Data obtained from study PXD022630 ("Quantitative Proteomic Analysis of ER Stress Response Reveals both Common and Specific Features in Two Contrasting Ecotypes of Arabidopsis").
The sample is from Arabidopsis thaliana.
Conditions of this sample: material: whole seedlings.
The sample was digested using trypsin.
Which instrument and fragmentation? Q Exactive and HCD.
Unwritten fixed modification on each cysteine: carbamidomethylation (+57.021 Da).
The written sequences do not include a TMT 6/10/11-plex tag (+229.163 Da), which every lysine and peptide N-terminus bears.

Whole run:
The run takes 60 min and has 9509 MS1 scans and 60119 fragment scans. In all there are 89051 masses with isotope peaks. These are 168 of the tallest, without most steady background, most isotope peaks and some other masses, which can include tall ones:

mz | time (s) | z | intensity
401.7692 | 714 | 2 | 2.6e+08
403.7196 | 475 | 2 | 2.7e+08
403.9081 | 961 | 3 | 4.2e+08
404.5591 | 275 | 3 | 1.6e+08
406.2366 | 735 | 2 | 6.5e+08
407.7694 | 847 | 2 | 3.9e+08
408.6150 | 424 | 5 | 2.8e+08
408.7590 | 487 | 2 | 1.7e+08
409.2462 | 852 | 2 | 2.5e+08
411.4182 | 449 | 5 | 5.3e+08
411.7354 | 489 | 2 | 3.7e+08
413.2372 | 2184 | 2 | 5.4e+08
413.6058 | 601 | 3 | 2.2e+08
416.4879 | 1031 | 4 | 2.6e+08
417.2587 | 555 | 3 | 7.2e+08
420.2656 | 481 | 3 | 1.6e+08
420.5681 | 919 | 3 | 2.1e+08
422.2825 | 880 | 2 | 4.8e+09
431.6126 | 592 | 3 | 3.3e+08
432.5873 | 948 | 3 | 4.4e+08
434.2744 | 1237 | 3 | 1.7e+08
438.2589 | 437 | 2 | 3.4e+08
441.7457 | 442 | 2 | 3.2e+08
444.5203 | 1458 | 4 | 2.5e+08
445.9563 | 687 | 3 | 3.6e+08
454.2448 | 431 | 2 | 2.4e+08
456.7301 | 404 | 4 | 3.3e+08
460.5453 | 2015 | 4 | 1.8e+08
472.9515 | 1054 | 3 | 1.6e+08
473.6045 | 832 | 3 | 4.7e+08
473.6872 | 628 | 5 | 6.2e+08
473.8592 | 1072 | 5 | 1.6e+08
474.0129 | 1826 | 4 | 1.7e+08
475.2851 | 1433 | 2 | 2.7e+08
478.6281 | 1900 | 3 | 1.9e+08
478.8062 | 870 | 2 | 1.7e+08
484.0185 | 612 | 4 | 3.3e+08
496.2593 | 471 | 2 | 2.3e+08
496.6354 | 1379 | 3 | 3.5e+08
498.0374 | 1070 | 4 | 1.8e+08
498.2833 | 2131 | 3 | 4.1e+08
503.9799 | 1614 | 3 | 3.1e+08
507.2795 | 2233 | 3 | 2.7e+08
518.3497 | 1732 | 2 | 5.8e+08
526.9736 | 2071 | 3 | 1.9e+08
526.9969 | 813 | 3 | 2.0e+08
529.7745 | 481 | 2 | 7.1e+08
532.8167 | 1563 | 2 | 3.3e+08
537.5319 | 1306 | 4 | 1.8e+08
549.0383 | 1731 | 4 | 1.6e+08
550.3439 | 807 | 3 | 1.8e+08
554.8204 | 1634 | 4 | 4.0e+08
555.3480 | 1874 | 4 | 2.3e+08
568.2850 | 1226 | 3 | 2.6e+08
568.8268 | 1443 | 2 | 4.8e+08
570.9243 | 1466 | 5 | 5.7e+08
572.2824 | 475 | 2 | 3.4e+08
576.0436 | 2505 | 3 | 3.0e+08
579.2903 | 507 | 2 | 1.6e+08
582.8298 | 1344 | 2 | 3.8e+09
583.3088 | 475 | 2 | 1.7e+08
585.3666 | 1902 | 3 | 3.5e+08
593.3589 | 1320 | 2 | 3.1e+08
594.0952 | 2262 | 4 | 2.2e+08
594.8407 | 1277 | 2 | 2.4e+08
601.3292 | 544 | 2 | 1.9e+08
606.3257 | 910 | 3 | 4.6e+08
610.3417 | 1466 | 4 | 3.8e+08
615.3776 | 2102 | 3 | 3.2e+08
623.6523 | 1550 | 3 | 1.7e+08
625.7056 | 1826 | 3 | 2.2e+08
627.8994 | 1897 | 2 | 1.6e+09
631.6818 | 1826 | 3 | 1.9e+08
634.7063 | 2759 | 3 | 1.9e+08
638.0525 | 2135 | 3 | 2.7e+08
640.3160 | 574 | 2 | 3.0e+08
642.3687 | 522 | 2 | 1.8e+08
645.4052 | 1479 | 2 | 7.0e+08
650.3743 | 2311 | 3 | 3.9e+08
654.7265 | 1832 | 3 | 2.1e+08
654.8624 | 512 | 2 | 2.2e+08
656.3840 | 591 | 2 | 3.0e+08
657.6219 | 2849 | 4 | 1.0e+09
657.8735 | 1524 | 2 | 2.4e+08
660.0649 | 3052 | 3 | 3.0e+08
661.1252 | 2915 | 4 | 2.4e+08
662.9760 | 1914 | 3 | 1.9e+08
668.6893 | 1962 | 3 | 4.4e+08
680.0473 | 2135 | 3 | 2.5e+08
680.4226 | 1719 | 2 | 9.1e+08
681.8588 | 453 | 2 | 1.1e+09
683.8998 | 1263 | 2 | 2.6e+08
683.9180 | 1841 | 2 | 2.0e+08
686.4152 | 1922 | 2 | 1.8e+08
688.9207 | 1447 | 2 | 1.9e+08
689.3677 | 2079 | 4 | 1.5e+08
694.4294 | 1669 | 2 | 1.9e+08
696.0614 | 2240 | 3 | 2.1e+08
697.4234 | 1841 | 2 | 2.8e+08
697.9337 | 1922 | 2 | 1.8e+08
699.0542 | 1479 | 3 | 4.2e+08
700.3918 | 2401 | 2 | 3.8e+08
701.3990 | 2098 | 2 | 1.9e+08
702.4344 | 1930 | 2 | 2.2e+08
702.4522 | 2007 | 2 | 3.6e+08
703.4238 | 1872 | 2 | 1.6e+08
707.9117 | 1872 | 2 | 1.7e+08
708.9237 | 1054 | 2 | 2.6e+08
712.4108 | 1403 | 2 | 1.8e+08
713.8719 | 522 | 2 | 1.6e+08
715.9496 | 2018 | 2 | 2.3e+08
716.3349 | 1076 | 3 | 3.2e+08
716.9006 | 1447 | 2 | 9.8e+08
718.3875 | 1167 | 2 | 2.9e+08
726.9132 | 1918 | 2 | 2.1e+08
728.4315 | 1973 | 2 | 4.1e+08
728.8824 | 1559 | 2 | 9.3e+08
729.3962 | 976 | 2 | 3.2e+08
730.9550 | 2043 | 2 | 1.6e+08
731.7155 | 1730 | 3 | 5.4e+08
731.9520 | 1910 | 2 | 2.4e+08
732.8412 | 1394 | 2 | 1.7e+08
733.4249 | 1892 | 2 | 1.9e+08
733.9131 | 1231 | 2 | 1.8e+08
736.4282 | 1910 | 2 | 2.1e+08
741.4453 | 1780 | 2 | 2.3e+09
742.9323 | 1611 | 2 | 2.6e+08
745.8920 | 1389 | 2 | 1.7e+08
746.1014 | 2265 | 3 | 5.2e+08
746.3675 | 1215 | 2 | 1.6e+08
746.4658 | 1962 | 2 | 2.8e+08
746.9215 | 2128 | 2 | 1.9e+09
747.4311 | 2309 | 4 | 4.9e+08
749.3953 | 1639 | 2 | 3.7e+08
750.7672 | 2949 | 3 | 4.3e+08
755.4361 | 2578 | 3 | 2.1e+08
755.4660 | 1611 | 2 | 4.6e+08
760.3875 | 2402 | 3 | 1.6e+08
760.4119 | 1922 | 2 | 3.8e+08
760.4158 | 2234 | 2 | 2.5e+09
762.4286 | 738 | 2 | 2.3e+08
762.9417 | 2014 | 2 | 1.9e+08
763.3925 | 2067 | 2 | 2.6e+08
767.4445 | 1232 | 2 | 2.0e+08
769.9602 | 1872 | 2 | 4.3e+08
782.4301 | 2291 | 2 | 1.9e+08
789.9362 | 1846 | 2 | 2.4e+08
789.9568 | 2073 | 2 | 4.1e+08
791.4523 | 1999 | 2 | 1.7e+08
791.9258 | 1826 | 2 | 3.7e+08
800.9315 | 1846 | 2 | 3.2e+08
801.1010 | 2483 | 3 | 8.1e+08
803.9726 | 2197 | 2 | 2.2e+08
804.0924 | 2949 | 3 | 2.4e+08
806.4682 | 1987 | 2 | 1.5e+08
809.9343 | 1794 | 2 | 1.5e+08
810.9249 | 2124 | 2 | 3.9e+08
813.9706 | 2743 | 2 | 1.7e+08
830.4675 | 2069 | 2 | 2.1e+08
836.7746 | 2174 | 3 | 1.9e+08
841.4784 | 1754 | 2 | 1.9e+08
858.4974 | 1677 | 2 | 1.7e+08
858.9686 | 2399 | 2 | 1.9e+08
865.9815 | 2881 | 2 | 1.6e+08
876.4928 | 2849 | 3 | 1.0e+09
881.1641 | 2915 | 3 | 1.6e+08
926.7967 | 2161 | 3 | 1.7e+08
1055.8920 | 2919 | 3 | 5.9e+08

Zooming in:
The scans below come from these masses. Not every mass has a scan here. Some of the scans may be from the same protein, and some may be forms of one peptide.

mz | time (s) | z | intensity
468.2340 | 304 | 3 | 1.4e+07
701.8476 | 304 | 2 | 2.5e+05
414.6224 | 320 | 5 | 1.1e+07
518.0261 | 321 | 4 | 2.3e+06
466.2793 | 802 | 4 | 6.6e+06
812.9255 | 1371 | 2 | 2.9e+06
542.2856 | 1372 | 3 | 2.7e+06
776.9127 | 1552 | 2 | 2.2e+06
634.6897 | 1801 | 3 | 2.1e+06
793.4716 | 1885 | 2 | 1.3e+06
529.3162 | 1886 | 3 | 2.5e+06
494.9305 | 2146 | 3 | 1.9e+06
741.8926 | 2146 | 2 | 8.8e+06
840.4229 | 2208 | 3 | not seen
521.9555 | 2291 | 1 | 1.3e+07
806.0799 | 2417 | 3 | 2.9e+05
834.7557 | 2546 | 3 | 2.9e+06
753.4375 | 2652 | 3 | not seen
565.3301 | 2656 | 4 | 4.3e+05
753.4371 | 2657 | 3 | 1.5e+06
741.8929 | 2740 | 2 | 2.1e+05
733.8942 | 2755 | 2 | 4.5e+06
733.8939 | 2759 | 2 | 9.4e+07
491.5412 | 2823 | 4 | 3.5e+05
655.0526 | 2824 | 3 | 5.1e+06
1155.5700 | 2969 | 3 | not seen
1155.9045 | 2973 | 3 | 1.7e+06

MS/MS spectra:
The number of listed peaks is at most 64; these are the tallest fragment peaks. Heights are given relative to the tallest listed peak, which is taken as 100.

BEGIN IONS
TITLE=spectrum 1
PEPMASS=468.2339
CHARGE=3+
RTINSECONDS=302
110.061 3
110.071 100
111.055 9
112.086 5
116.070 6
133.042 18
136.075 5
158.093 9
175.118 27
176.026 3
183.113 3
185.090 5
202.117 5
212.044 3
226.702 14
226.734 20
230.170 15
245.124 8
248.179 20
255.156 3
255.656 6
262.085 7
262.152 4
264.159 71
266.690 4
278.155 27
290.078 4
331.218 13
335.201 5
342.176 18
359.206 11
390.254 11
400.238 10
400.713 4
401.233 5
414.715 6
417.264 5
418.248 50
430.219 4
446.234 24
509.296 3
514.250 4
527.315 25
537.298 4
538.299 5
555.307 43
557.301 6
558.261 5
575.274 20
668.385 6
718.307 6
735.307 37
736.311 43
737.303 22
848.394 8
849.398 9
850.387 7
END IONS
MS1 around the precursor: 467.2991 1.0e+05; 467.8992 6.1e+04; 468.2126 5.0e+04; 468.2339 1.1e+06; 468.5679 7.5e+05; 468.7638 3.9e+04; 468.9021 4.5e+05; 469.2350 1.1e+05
ID: TSHLCESPSR (confidence 99%)
Peak identities:
- 110.071: imm(H)
- 112.086: imm(R-NH3)
- 133.042: imm(C(cam))
- 158.093: y1-NH3
- 175.118: y1
- 185.090: internal-SP
- 230.170: cleaved tag
- 245.124: y2-NH3
- 262.085: internal-CE-CO
- 262.152: y2
- 278.155: b3²⁺
- 290.078: internal-CE
- 331.218: b1
- 342.176: y3-NH3
- 359.206: y3
- 390.254: a2
- 400.238: b2-H2O
- 414.715: b5²⁺
- 418.248: b2
- 446.234: y4
- 527.315: a3
- 537.298: b3-H2O
- 555.307: b3
- 558.261: y5-NH3
- 575.274: y5
- 668.385: b4
- 735.307: y6
- 848.394: y7

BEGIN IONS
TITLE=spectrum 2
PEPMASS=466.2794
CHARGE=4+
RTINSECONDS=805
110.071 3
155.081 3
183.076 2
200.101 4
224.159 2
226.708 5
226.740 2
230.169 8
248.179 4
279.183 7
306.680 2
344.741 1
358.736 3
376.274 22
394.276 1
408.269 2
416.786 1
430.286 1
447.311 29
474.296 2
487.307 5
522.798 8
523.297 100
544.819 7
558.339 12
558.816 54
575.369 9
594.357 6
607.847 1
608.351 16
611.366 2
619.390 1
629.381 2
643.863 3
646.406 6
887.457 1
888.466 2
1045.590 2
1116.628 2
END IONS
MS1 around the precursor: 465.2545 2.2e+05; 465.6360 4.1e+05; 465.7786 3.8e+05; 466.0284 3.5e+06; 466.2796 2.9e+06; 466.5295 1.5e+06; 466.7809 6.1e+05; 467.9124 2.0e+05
ID: KEVDDAVAQAK isolated at M+1 (confidence 99%)
Peak identities:
- 200.101: internal-AQ
- 224.159: y2²⁺
- 230.169: cleaved tag
- 358.736: b2²⁺
- 376.274: y1
- 408.269: b3²⁺
- 430.286: y2-NH3
- 447.311: y2
- 523.297: b5²⁺
- 558.339: y3-NH3
- 558.816: b6²⁺
- 575.369: y3
- 608.351: b7²⁺
- 629.381: y4-NH3
- 643.863: b8²⁺
- 646.406: y4
- 1045.590: b5
- 1116.628: b6

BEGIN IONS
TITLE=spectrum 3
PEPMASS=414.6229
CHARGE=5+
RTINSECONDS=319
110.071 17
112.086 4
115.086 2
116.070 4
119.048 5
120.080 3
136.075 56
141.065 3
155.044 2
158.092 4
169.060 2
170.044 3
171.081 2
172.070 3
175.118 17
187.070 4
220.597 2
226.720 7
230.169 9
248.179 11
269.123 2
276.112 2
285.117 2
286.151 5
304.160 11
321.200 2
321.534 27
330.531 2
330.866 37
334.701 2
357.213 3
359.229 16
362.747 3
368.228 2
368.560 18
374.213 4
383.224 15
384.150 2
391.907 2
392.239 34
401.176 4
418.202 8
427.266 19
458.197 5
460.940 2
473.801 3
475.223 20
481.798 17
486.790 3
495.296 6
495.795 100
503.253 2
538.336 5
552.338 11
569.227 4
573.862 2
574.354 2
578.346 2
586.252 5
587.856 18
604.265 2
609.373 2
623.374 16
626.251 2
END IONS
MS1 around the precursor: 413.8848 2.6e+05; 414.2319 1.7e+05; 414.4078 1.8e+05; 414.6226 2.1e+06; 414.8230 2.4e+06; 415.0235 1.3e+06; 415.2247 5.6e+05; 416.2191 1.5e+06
ID: HKEHIAAYGEGNER (confidence 99%)
Peak identities:
- 110.071: imm(H)
- 112.086: imm(R-NH3)
- 136.075: imm(Y)
- 158.092: y1-NH3
- 169.060: internal-GE-H2O
- 172.070: internal-GN
- 175.118: y1
- 187.070: internal-GE
- 230.169: cleaved tag
- 286.151: y2-H2O
- 304.160: y2
- 330.866: b4³⁺
- 362.747: b2²⁺
- 368.560: b5³⁺
- 392.239: b6³⁺
- 401.176: y3-NH3
- 418.202: y3
- 427.266: b3²⁺
- 458.197: y4-NH3
- 475.223: y4
- 486.790: b4-H2O²⁺
- 495.795: b4²⁺
- 552.338: b5²⁺
- 586.252: y5-H2O
- 587.856: b6²⁺
- 604.265: y5
- 623.374: b7²⁺

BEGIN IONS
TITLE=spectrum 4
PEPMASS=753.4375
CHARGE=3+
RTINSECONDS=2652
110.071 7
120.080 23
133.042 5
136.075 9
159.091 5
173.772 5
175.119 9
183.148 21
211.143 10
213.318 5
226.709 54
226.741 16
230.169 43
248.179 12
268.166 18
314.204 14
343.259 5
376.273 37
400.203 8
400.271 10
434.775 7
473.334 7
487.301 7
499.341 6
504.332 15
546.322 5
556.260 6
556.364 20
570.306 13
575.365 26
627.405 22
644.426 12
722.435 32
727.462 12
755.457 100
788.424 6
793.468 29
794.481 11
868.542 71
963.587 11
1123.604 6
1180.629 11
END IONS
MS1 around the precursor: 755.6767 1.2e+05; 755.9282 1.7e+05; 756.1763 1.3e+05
ID: GIVGAQIPLGCGLAFAQK (confidence 99%)
Peak identities:
- 120.080: imm(F)
- 133.042: imm(C(cam))
- 183.148: internal-IP-CO
- 211.143: internal-IP
- 230.169: cleaved tag
- 268.166: internal-PLG
- 376.273: y1
- 400.271: b2
- 487.301: y2-NH3
- 499.341: b3
- 504.332: y2
- 556.364: b4
- 575.365: y3
- 627.405: b5
- 722.435: y4
- 727.462: a6
- 755.457: b6
- 793.468: y5
- 794.481: y5 13C
- 868.542: b7
- 963.587: y7
- 1123.604: y8
- 1180.629: y9

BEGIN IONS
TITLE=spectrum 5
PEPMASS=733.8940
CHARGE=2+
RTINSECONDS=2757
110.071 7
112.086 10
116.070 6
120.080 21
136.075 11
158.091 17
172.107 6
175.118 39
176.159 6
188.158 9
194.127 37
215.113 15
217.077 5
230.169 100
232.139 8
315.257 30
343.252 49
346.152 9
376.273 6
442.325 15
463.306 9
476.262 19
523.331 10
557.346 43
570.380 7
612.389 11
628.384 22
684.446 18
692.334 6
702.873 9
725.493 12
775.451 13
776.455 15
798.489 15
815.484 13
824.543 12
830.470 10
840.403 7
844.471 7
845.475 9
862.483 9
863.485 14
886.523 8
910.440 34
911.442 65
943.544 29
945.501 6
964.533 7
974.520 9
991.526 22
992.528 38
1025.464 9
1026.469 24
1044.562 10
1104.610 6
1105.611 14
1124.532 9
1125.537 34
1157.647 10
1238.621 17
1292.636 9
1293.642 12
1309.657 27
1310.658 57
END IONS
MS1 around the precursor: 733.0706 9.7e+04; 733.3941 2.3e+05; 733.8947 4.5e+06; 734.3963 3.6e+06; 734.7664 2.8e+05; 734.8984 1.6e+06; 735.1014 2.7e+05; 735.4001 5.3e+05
ID: LVDAFSELMGR (confidence 99%)
Peak identities:
- 112.086: imm(R-NH3)
- 120.080: imm(F)
- 158.091: y1-NH3
- 175.118: y1
- 215.113: y2-NH3
- 230.169: cleaved tag
- 232.139: y2
- 315.257: a1
- 343.252: b1
- 346.152: y3-NH3
- 442.325: b2
- 476.262: y4
- 557.346: b3
- 628.384: b4
- 692.334: y6
- 775.451: b5
- 844.471: b6-H2O
- 862.483: b6
- 910.440: y8
- 991.526: b7
- 1025.464: y9
- 1104.610: b8
- 1124.532: y10

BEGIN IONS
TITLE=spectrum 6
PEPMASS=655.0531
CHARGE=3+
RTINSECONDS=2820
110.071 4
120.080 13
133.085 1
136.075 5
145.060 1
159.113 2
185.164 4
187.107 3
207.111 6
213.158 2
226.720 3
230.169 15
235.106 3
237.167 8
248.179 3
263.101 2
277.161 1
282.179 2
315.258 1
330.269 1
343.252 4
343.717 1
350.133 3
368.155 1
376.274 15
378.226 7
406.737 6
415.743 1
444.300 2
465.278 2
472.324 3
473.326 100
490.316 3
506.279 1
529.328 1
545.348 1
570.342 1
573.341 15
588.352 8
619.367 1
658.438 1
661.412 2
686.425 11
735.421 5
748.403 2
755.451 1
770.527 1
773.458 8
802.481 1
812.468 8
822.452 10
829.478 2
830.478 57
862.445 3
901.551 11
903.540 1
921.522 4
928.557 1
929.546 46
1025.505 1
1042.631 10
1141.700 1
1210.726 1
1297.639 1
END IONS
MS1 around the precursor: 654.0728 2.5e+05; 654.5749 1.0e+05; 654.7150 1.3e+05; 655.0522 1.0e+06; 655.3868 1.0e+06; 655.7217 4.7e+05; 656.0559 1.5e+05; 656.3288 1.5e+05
ID: ITEISGVIVSFDPK (confidence 99%)
Peak identities:
- 120.080: imm(F)
- 145.060: internal-SG
- 159.113: internal-VS-CO
- 185.164: internal-VI-CO
- 187.107: internal-VS
- 207.111: internal-SF-CO
- 213.158: internal-VI
- 230.169: cleaved tag
- 235.106: internal-SF
- 237.167: y2²⁺
- 263.101: internal-FD
- 315.258: a1
- 343.252: b1
- 350.133: internal-SFD
- 376.274: y1
- 444.300: b2
- 473.326: y2
- 545.348: a3
- 570.342: y3-H2O
- 573.341: b3
- 588.352: y3
- 658.438: a4
- 686.425: b4
- 735.421: y4
- 755.451: b5-H2O
- 773.458: b5
- 802.481: a6
- 812.468: b6-H2O
- 822.452: y5
- 830.478: b6
- 901.551: a7
- 921.522: y6
- 929.546: b7
- 1042.631: b8
- 1141.700: b9
- 1210.726: b10-H2O

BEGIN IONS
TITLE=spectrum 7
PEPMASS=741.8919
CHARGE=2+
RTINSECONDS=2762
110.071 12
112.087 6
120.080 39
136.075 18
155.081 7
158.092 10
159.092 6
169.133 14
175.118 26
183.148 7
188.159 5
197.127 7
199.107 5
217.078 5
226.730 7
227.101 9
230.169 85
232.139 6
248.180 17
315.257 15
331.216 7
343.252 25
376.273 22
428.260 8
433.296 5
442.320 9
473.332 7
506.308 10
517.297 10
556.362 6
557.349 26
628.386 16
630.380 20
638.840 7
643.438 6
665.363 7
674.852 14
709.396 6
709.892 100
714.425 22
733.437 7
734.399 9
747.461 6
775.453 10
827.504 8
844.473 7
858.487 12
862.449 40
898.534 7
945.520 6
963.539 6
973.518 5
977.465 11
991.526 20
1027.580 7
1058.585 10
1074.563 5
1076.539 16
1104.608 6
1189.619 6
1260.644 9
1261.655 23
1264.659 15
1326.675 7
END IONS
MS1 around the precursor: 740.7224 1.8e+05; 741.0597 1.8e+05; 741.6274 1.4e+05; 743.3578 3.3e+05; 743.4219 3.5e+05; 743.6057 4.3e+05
Against scan 5, this peptide measures about 16.00 Da heavier. Recurring here: scan 5's b2, b3, b4, b5, b7, b8, y1 and y2.
ID: LVDAFSELM[Oxidation]GR (confidence 99%)
Peak identities:
- 112.087: imm(R-NH3)
- 120.080: imm(F)
- 158.092: y1-NH3
- 175.118: y1
- 230.169: cleaved tag
- 232.139: y2
- 315.257: a1
- 343.252: b1
- 428.260: y4-CH4SO
- 442.320: b2
- 557.349: b3
- 628.386: b4
- 709.892: precursor-CH4SO²⁺
- 747.461: a5
- 775.453: b5
- 844.473: b6-H2O
- 862.449: y8-CH4SO
- 963.539: a7
- 973.518: b7-H2O
- 977.465: y9-CH4SO
- 991.526: b7
- 1076.539: y10-CH4SO
- 1104.608: b8
Another precursor seems to contribute: LELELAEVEM[Oxidation]PGLM[Oxidation]ACR, charge 3, m/z 741.37; its peaks: b4 714.425, b5 827.504, b6 898.534, b7 1027.580

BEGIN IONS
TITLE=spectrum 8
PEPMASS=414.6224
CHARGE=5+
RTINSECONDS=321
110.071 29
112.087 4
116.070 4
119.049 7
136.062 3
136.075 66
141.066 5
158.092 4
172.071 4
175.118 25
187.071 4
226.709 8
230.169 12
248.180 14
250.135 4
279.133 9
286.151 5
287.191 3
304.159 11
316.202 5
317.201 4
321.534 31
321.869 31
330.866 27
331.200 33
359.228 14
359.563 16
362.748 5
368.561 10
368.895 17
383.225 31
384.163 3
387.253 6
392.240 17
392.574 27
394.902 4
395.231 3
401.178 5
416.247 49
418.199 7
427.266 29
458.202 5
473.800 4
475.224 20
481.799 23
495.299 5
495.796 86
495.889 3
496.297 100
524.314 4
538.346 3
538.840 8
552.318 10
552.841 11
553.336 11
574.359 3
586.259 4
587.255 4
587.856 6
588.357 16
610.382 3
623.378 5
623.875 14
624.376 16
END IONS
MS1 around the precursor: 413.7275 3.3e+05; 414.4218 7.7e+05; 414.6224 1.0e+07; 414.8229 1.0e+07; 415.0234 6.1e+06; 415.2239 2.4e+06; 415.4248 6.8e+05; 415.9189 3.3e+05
Same precursor as scan 3 and at about the same time. The peaks in common include scan 3's b5³⁺, b6²⁺, b6³⁺, b7²⁺, y1, y2, y3 and y4.
ID: HKEHIAAYGEGNER (confidence 99%)
Peak identities:
- 110.071: imm(H)
- 112.087: imm(R-NH3)
- 136.075: imm(Y)
- 158.092: y1-NH3
- 175.118: y1
- 230.169: cleaved tag
- 286.151: y2-H2O
- 304.159: y2
- 330.866: b4³⁺
- 331.200: b4³⁺ 13C
- 362.748: b2²⁺
- 368.561: b5³⁺
- 392.240: b6³⁺
- 401.178: y3-NH3
- 418.199: y3
- 427.266: b3²⁺
- 458.202: y4-NH3
- 475.224: y4
- 495.796: b4²⁺
- 496.297: b4²⁺ 13C
- 586.259: y5-H2O
- 587.856: b6²⁺
- 623.378: b7²⁺

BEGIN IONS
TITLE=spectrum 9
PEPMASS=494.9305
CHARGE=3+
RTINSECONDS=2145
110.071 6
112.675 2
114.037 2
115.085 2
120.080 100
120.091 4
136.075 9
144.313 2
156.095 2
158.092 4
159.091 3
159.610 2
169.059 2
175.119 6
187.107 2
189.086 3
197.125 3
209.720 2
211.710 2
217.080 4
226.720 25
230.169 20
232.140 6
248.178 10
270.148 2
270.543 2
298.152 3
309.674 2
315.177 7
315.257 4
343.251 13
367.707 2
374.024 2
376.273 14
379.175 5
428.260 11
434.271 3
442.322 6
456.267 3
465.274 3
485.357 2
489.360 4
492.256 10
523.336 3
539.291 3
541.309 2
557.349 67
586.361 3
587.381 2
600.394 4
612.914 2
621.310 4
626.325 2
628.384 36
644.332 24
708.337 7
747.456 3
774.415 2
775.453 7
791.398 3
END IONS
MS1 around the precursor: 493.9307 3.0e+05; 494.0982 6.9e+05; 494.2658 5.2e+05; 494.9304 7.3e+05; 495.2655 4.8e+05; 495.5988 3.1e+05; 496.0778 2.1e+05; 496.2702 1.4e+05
Same neutral mass as scan 7, in a different charge state, but 10 min earlier. The peaks in common include that scan's b1, b2, b3, b4, b5, y1 and y2.
ID: LVDAFSELM[Oxidation]GR (confidence 99%)
Peak identities:
- 120.080: imm(F)
- 158.092: y1-NH3
- 175.119: y1
- 189.086: internal-SE-CO
- 217.080: internal-SE
- 230.169: cleaved tag
- 232.140: y2
- 315.177: y3-CH4SO
- 315.257: a1
- 343.251: b1
- 379.175: y3
- 428.260: y4-CH4SO
- 442.322: b2
- 492.256: y4
- 557.349: b3
- 600.394: a4
- 628.384: b4
- 644.332: y6-CH4SO
- 708.337: y6
- 747.456: a5
- 775.453: b5
- 791.398: y7-CH4SO

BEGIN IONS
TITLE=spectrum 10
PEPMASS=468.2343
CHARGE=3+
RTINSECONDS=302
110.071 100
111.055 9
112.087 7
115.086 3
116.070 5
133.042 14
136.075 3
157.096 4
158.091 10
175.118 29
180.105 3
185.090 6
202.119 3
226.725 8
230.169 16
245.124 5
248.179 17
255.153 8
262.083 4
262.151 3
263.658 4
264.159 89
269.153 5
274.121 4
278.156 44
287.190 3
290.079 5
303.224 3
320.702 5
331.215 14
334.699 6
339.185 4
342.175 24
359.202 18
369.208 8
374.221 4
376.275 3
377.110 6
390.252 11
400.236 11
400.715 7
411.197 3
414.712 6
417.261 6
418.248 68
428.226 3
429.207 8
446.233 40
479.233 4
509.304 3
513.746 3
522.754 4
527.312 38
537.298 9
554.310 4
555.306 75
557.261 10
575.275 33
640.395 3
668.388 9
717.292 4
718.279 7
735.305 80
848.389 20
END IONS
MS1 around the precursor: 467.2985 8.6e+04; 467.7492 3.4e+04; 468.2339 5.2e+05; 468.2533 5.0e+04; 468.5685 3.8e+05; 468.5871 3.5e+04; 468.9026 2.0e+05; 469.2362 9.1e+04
The same precursor as scan 1 and at about the same time. The peaks in common include scan 1's b5²⁺, y1, y2, y3, y4, y5, y6 and y7.
ID: TSHLCESPSR (confidence 99%)
Peak identities:
- 110.071: imm(H)
- 112.087: imm(R-NH3)
- 133.042: imm(C(cam))
- 157.096: internal-SP-CO
- 158.091: y1-NH3
- 175.118: y1
- 180.105: y3²⁺
- 185.090: internal-SP
- 230.169: cleaved tag
- 245.124: y2-NH3
- 262.083: internal-CE-CO
- 262.151: y2
- 269.153: b3-H2O²⁺
- 274.121: internal-LC
- 278.156: b3²⁺
- 290.079: internal-CE
- 303.224: a1
- 331.215: b1
- 334.699: b4²⁺
- 342.175: y3-NH3
- 359.202: y3
- 377.110: internal-CES
- 390.252: a2
- 400.236: b2-H2O
- 414.712: b5²⁺
- 418.248: b2
- 428.226: y4-H2O
- 429.207: y4-NH3
- 446.233: y4
- 479.233: b6²⁺
- 513.746: b7-H2O²⁺
- 522.754: b7²⁺
- 527.312: a3
- 537.298: b3-H2O
- 555.306: b3
- 557.261: y5-H2O
- 575.275: y5
- 640.395: a4
- 668.388: b4
- 717.292: y6-H2O
- 718.279: y6-NH3
- 735.305: y6
- 848.389: y7

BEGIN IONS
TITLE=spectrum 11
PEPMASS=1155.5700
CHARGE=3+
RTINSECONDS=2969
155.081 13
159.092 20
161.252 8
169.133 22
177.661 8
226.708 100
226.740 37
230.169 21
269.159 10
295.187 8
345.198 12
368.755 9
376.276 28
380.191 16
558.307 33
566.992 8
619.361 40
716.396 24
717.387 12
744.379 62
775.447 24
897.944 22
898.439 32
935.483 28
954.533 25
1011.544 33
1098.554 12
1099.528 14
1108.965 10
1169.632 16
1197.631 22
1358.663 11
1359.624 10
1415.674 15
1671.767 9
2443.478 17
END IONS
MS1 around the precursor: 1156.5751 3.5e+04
ID: DVNWPIGWPVGGYPGPQGPYYCGVGADK (confidence 99%)
Peak identities:
- 155.081: internal-PG
- 159.092: imm(W)
- 230.169: cleaved tag
- 345.198: b1
- 376.276: y1
- 380.191: internal-PGPQ
- 558.307: b3
- 619.361: y4
- 716.396: a4
- 717.387: a4 13C
- 744.379: b4
- 775.447: y6
- 897.944: y15²⁺
- 898.439: y15²⁺ 13C
- 935.483: y7
- 954.533: b6
- 1011.544: b7
- 1098.554: y8
- 1169.632: a8
- 1197.631: b8
- 1358.663: y10
- 1415.674: y11

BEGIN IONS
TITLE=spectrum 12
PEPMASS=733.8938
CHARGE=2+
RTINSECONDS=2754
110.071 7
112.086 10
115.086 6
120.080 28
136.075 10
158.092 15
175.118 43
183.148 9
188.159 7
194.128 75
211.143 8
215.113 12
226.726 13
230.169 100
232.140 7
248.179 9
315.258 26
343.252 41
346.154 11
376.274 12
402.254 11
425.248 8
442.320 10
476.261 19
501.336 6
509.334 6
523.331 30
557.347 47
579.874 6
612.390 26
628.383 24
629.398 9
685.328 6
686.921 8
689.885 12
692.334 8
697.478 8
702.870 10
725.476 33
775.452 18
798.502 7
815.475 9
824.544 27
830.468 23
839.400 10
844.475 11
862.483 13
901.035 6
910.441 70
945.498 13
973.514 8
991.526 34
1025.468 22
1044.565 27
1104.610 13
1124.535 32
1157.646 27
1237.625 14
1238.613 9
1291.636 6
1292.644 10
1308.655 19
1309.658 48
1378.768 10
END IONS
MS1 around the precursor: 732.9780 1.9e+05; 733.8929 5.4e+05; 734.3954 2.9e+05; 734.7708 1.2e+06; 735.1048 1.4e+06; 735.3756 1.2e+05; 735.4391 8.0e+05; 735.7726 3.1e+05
Same precursor as scan 5 and at about the same time. The peaks in common include scan 5's b8, y1, y2, y4, y6, y8, y9 and y10.
ID: LVDAFSELMGR (confidence 99%)
Peak identities:
- 112.086: imm(R-NH3)
- 120.080: imm(F)
- 158.092: y1-NH3
- 175.118: y1
- 215.113: y2-NH3
- 230.169: cleaved tag
- 232.140: y2
- 315.258: a1
- 343.252: b1
- 346.154: y3-NH3
- 442.320: b2
- 476.261: y4
- 557.347: b3
- 628.383: b4
- 692.334: y6
- 775.452: b5
- 839.400: y7
- 844.475: b6-H2O
- 862.483: b6
- 910.441: y8
- 973.514: b7-H2O
- 991.526: b7
- 1025.468: y9
- 1104.610: b8
- 1124.535: y10

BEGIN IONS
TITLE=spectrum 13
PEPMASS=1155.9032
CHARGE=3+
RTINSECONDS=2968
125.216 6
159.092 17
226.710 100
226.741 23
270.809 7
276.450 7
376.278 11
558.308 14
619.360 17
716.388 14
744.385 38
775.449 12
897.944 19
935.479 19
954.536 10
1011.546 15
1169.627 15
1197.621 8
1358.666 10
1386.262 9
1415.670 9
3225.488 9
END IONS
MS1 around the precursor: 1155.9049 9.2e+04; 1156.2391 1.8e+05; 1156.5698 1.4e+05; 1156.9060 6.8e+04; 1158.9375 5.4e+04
ID: DVNWPIGWPVGGYPGPQGPYYCGVGADK isolated at M+1 (confidence 90%)
Peak identities:
- 159.092: imm(W)
- 376.278: y1
- 558.308: b3
- 619.360: y4
- 716.388: a4
- 744.385: b4
- 775.449: y6
- 897.944: y15²⁺
- 935.479: y7
- 1011.546: b7
- 1169.627: a8
- 1197.621: b8
- 1358.666: y10
- 1415.670: y11

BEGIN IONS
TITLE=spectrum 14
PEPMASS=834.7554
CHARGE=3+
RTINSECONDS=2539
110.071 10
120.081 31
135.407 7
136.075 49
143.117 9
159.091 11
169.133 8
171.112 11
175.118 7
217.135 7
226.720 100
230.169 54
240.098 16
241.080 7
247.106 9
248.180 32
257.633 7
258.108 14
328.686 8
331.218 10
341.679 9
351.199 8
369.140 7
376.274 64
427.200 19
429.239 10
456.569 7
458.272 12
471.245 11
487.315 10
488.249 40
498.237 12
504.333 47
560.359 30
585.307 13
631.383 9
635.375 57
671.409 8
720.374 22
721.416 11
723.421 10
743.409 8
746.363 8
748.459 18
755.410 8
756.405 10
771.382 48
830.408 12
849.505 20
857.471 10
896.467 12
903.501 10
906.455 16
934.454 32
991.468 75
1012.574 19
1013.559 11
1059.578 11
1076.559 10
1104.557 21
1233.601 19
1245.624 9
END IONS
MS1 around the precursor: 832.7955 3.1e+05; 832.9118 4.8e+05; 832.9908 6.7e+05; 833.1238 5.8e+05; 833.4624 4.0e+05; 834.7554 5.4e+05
ID: EEPWYGIEQEYTLMQK (confidence 99%)
Peak identities:
- 136.075: imm(Y)
- 143.117: internal-GI-CO
- 159.091: imm(W)
- 171.112: internal-GI
- 230.169: cleaved tag
- 240.098: internal-EQ-H2O
- 258.108: internal-EQ
- 331.218: a1
- 376.274: y1
- 487.315: y2-NH3
- 488.249: b2
- 504.333: y2
- 585.307: b3
- 635.375: y3
- 748.459: y4
- 756.405: y10²⁺
- 771.382: b4
- 849.505: y5
- 906.455: a5
- 934.454: b5
- 991.468: b6
- 1012.574: y6
- 1076.559: a7
- 1104.557: b7
- 1233.601: b8

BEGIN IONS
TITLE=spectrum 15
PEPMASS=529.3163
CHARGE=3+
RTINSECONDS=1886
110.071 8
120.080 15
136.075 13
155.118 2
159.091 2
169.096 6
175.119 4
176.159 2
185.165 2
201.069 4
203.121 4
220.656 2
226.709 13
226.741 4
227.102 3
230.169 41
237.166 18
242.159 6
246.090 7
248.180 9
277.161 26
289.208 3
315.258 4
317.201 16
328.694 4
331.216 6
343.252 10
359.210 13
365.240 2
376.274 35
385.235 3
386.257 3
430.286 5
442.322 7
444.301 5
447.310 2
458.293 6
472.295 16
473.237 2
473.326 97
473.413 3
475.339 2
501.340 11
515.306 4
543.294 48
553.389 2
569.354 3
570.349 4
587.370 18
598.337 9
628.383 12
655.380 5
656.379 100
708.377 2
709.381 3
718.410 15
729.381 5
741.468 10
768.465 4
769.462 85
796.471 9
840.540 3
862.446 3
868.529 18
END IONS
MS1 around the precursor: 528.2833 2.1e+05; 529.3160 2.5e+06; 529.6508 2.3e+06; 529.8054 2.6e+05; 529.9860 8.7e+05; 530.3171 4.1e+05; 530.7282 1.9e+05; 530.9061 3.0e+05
ID: SPELLVMNPK (confidence 99%)
Peak identities:
- 227.102: internal-PE
- 230.169: cleaved tag
- 237.166: y2²⁺
- 246.090: internal-MN
- 289.208: a1
- 317.201: b1
- 376.274: y1
- 386.257: a2
- 473.326: y2
- 515.306: a3
- 543.294: b3
- 569.354: y3-H2O
- 587.370: y3
- 628.383: a4
- 656.379: b4
- 718.410: y4
- 741.468: a5
- 769.462: b5
- 840.540: a6
- 868.529: b6

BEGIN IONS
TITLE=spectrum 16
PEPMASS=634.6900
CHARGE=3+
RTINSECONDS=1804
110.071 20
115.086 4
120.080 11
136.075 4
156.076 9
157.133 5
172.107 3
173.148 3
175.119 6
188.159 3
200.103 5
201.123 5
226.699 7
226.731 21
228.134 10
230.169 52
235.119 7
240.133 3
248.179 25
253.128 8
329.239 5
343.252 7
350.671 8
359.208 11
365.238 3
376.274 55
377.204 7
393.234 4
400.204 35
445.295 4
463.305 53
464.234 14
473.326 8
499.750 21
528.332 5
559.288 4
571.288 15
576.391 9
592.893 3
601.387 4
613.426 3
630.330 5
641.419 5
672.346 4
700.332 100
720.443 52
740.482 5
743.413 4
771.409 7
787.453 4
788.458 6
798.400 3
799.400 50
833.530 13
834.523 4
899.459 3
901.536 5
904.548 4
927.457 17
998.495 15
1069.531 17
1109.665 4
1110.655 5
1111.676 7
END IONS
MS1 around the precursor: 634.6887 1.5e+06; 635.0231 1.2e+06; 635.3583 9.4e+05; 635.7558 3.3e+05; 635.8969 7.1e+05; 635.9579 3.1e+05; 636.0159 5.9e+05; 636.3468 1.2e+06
ID: EPDEVQAAISGISK (confidence 99%)
Peak identities:
- 172.107: internal-QA-CO
- 200.103: internal-QA
- 201.123: internal-IS
- 228.134: internal-VQ
- 230.169: cleaved tag
- 359.208: b1
- 376.274: y1
- 445.295: y2-H2O
- 463.305: y2
- 571.288: b3
- 576.391: y3
- 672.346: a4
- 700.332: b4
- 720.443: y5
- 771.409: a5
- 799.400: b5
- 833.530: y6
- 834.523: y6 13C
- 899.459: a6
- 927.457: b6
- 998.495: b7
- 1069.531: b8

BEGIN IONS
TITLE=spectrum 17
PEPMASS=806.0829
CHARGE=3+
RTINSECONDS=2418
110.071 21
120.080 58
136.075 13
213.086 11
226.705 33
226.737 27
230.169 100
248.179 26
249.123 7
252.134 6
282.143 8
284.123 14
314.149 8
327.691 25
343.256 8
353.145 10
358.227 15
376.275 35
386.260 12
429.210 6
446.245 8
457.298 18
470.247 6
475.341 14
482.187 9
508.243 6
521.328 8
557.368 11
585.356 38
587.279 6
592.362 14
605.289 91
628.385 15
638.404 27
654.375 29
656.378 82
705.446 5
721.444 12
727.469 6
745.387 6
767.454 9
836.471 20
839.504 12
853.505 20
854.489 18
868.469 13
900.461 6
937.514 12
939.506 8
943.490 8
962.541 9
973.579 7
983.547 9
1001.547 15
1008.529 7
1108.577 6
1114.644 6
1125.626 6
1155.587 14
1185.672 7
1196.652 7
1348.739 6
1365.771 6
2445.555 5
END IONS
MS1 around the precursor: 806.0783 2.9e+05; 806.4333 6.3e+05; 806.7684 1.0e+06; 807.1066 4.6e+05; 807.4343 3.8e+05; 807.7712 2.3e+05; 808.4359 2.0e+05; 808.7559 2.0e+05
ID: ESPIPDASELFTN[Deamidated]M[Oxidation]YVK (confidence 90%)
Peak identities:
- 120.080: imm(F)
- 136.075: imm(Y)
- 230.169: cleaved tag
- 284.123: internal-PDA
- 376.275: y1
- 446.245: b2
- 475.341: y2
- 628.385: a4
- 638.404: y3
- 656.378: b4
- 721.444: y4-CH4SO
- 836.471: y5-CH4SO
- 868.469: b6
- 900.461: y5
- 937.514: y6-CH4SO
- 939.506: b7
- 1001.547: y6
- 1008.529: b8-H2O
- 1155.587: b9

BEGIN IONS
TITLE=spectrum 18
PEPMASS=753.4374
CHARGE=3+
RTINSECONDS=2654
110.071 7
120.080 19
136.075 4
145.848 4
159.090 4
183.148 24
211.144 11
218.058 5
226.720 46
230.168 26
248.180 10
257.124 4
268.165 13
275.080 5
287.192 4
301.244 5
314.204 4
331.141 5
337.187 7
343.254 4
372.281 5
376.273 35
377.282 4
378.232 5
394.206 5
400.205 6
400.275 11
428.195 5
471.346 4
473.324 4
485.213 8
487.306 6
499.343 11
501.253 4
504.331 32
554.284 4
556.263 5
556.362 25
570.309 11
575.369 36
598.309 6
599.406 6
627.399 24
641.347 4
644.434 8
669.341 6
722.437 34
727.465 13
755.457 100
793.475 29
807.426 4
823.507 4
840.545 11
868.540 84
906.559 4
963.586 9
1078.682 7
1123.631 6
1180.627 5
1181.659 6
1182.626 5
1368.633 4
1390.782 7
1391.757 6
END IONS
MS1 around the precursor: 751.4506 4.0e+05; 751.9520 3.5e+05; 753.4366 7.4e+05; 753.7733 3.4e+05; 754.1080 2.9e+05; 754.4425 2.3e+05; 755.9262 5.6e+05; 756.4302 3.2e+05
The same precursor as scan 4 and at about the same time. Recurring here: scan 4's b7, y1, y2, y3, y4, y5, y7 and y9.
ID: GIVGAQIPLGCGLAFAQK (confidence 99%)
Peak identities:
- 120.080: imm(F)
- 183.148: internal-IP-CO
- 211.144: internal-IP
- 218.058: internal-GC
- 230.168: cleaved tag
- 257.124: internal-GAQ
- 268.165: internal-PLG
- 275.080: internal-GCG
- 287.192: b1
- 331.141: internal-LGC
- 372.281: a2
- 376.273: y1
- 377.282: y1 13C
- 400.275: b2
- 428.195: internal-PLGC
- 471.346: a3
- 485.213: internal-PLGCG
- 487.306: y2-NH3
- 499.343: b3
- 504.331: y2
- 556.362: b4
- 575.369: y3
- 599.406: a5
- 627.399: b5
- 722.437: y4
- 727.465: a6
- 755.457: b6
- 793.475: y5
- 840.545: a7
- 868.540: b7
- 906.559: y6
- 963.586: y7
- 1078.682: b9
- 1180.627: y9
- 1390.782: y11

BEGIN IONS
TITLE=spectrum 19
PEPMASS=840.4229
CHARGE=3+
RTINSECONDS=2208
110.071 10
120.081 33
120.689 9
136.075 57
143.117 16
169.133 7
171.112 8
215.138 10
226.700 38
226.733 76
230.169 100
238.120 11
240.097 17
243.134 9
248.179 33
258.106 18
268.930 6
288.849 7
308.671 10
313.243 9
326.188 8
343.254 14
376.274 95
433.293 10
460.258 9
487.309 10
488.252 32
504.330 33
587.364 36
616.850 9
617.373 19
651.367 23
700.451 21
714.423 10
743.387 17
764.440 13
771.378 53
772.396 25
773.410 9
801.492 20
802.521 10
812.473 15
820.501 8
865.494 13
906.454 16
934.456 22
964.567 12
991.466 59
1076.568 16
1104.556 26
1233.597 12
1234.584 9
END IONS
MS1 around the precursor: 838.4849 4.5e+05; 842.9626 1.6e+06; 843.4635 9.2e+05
ID: EEPWYGIEQEYTLM[Oxidation]QK isolated at M+1 (confidence 99%)
Peak identities:
- 136.075: imm(Y)
- 230.169: cleaved tag
- 326.188: y3²⁺
- 376.274: y1
- 460.258: a2
- 487.309: y2-NH3
- 488.252: b2
- 504.330: y2
- 587.364: y3-CH4SO
- 651.367: y3
- 700.451: y4-CH4SO
- 743.387: a4
- 764.440: y4
- 771.378: b4
- 801.492: y5-CH4SO
- 865.494: y5
- 906.454: a5
- 934.456: b5
- 964.567: y6-CH4SO
- 991.466: b6
- 1076.568: a7
- 1104.556: b7
- 1233.597: b8
- 1234.584: b8 13C

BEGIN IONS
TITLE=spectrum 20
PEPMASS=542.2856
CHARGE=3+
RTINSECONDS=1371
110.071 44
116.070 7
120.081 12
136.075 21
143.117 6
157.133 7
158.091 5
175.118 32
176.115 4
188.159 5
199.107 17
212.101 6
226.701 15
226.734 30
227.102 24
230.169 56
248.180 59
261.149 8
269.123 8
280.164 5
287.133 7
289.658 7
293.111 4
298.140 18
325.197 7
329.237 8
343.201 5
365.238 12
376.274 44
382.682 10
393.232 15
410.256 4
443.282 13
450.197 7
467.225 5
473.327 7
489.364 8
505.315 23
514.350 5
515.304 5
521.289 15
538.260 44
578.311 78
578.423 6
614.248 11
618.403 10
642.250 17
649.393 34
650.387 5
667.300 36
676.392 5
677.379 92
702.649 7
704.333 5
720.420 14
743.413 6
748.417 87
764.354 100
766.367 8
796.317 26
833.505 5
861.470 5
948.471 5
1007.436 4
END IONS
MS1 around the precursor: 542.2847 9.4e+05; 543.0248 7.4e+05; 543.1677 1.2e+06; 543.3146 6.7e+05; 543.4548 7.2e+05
ID: YQGVAIPEAYER (confidence 99%)
Peak identities:
- 136.075: imm(Y)
- 158.091: y1-NH3
- 175.118: y1
- 199.107: internal-PE-CO
- 227.102: internal-PE
- 230.169: cleaved tag
- 287.133: y2-NH3
- 293.111: internal-YE
- 298.140: internal-PEA
- 365.238: a1
- 382.682: y6²⁺
- 393.232: b1
- 450.197: y3-NH3
- 467.225: y3
- 521.289: b2
- 538.260: y4
- 578.311: b3
- 649.393: a4
- 650.387: a4 13C
- 667.300: y5
- 677.379: b4
- 720.420: a5
- 748.417: b5
- 764.354: y6
- 948.471: y8

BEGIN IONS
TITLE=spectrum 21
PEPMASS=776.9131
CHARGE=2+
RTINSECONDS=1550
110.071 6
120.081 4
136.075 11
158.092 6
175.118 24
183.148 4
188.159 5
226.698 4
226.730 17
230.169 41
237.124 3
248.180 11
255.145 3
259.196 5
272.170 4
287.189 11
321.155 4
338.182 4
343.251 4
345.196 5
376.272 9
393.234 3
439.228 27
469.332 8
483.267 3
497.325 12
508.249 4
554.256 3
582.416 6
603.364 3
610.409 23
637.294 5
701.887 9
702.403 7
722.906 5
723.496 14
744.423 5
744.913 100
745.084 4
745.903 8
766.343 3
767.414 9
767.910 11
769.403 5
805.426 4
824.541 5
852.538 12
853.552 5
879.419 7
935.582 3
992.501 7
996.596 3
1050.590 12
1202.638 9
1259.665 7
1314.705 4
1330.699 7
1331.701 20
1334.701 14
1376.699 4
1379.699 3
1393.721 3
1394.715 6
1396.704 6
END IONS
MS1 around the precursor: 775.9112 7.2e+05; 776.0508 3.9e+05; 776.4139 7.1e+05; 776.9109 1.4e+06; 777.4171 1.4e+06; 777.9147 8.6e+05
ID: GPIILEM[Oxidation]DTYR (confidence 99%)
Peak identities:
- 136.075: imm(Y)
- 158.092: y1-NH3
- 175.118: y1
- 230.169: cleaved tag
- 259.196: a1
- 287.189: b1
- 321.155: y2-NH3
- 338.182: y2
- 439.228: y3
- 469.332: a3
- 497.325: b3
- 554.256: y4
- 582.416: a4
- 610.409: b4
- 637.294: y5-CH4SO
- 723.496: b5
- 744.913: precursor-CH4SO²⁺
- 766.343: y6-CH4SO
- 767.910: precursor-H2O²⁺
- 824.541: a6
- 852.538: b6
- 853.552: b6 13C
- 879.419: y7-CH4SO
- 935.582: b7-CH4SO
- 992.501: y8-CH4SO
- 1050.590: b8-CH4SO
- 1202.638: y10-CH4SO
- 1314.705: b10-CH4SO

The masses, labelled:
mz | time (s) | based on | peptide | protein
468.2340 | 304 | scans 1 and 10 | TSHLCESPSR | IAR4
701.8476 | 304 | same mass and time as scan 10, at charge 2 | TSHLCESPSR | IAR4
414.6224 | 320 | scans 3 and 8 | HKEHIAAYGEGNER | GLN1-3 (or a close relative)
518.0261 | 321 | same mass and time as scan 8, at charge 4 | HKEHIAAYGEGNER | GLN1-3 (or a close relative)
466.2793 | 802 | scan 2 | KEVDDAVAQAK isolated at M+1 | IAR4
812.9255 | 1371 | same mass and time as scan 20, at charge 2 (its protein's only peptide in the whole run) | YQGVAIPEAYER | G6PD6 (rests on one peptide)
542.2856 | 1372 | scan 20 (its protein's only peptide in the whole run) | YQGVAIPEAYER | G6PD6 (rests on one peptide)
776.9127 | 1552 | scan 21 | GPIILEM[Oxidation]DTYR | IAR4 (or a close relative)
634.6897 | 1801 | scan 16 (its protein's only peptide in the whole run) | EPDEVQAAISGISK | AAA+ ATPase domain-containing protein (A0A178V5Z4) (rests on one peptide)
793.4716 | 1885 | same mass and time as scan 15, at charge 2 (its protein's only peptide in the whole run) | SPELLVMNPK | DJ1F (rests on one peptide)
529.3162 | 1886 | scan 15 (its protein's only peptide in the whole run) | SPELLVMNPK | DJ1F (rests on one peptide)
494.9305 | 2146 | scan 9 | LVDAFSELM[Oxidation]GR | IAR4
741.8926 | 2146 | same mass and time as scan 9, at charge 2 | LVDAFSELM[Oxidation]GR | IAR4
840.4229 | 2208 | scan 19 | EEPWYGIEQEYTLM[Oxidation]QK isolated at M+1 | GLN1-3
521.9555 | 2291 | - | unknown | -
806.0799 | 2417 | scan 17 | ESPIPDASELFTN[Deamidated]M[Oxidation]YVK | IAR4
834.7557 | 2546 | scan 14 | EEPWYGIEQEYTLMQK | GLN1-3
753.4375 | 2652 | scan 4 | GIVGAQIPLGCGLAFAQK | IAR4
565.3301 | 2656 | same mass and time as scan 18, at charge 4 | GIVGAQIPLGCGLAFAQK | IAR4
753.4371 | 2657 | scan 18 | GIVGAQIPLGCGLAFAQK | IAR4
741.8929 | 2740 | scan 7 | LVDAFSELM[Oxidation]GR | IAR4
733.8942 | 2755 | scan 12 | LVDAFSELMGR | IAR4
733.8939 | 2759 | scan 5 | LVDAFSELMGR | IAR4
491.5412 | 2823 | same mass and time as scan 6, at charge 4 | ITEISGVIVSFDPK | GLN1-3
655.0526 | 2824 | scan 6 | ITEISGVIVSFDPK | GLN1-3
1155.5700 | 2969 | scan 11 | DVNWPIGWPVGGYPGPQGPYYCGVGADK | GLN1-3
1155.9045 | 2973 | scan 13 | DVNWPIGWPVGGYPGPQGPYYCGVGADK isolated at M+1 | GLN1-3

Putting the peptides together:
- Scans 1, 2, 4, 5, 7, 9, 10, 12, 17, 18 and 21: 6 peptides of Pyruvate dehydrogenase E1 component subunit alpha-2, mitochondrial (IAR4, Q8H1Y0). These scans cover residues 45-54, 133-143, 169-186, 281-291 and 347-374 of its 393 residues. 1 of the peptides could also come from a close relative.
- Scans 3, 6, 8, 11, 13, 14 and 19: 4 peptides of Glutamine synthetase cytosolic isozyme 1-3 (GLN1-3, Q9LVI8). These scans cover residues 122-165, 224-237 and 277-290 of its 354 residues. 1 of the peptides could also come from a close relative.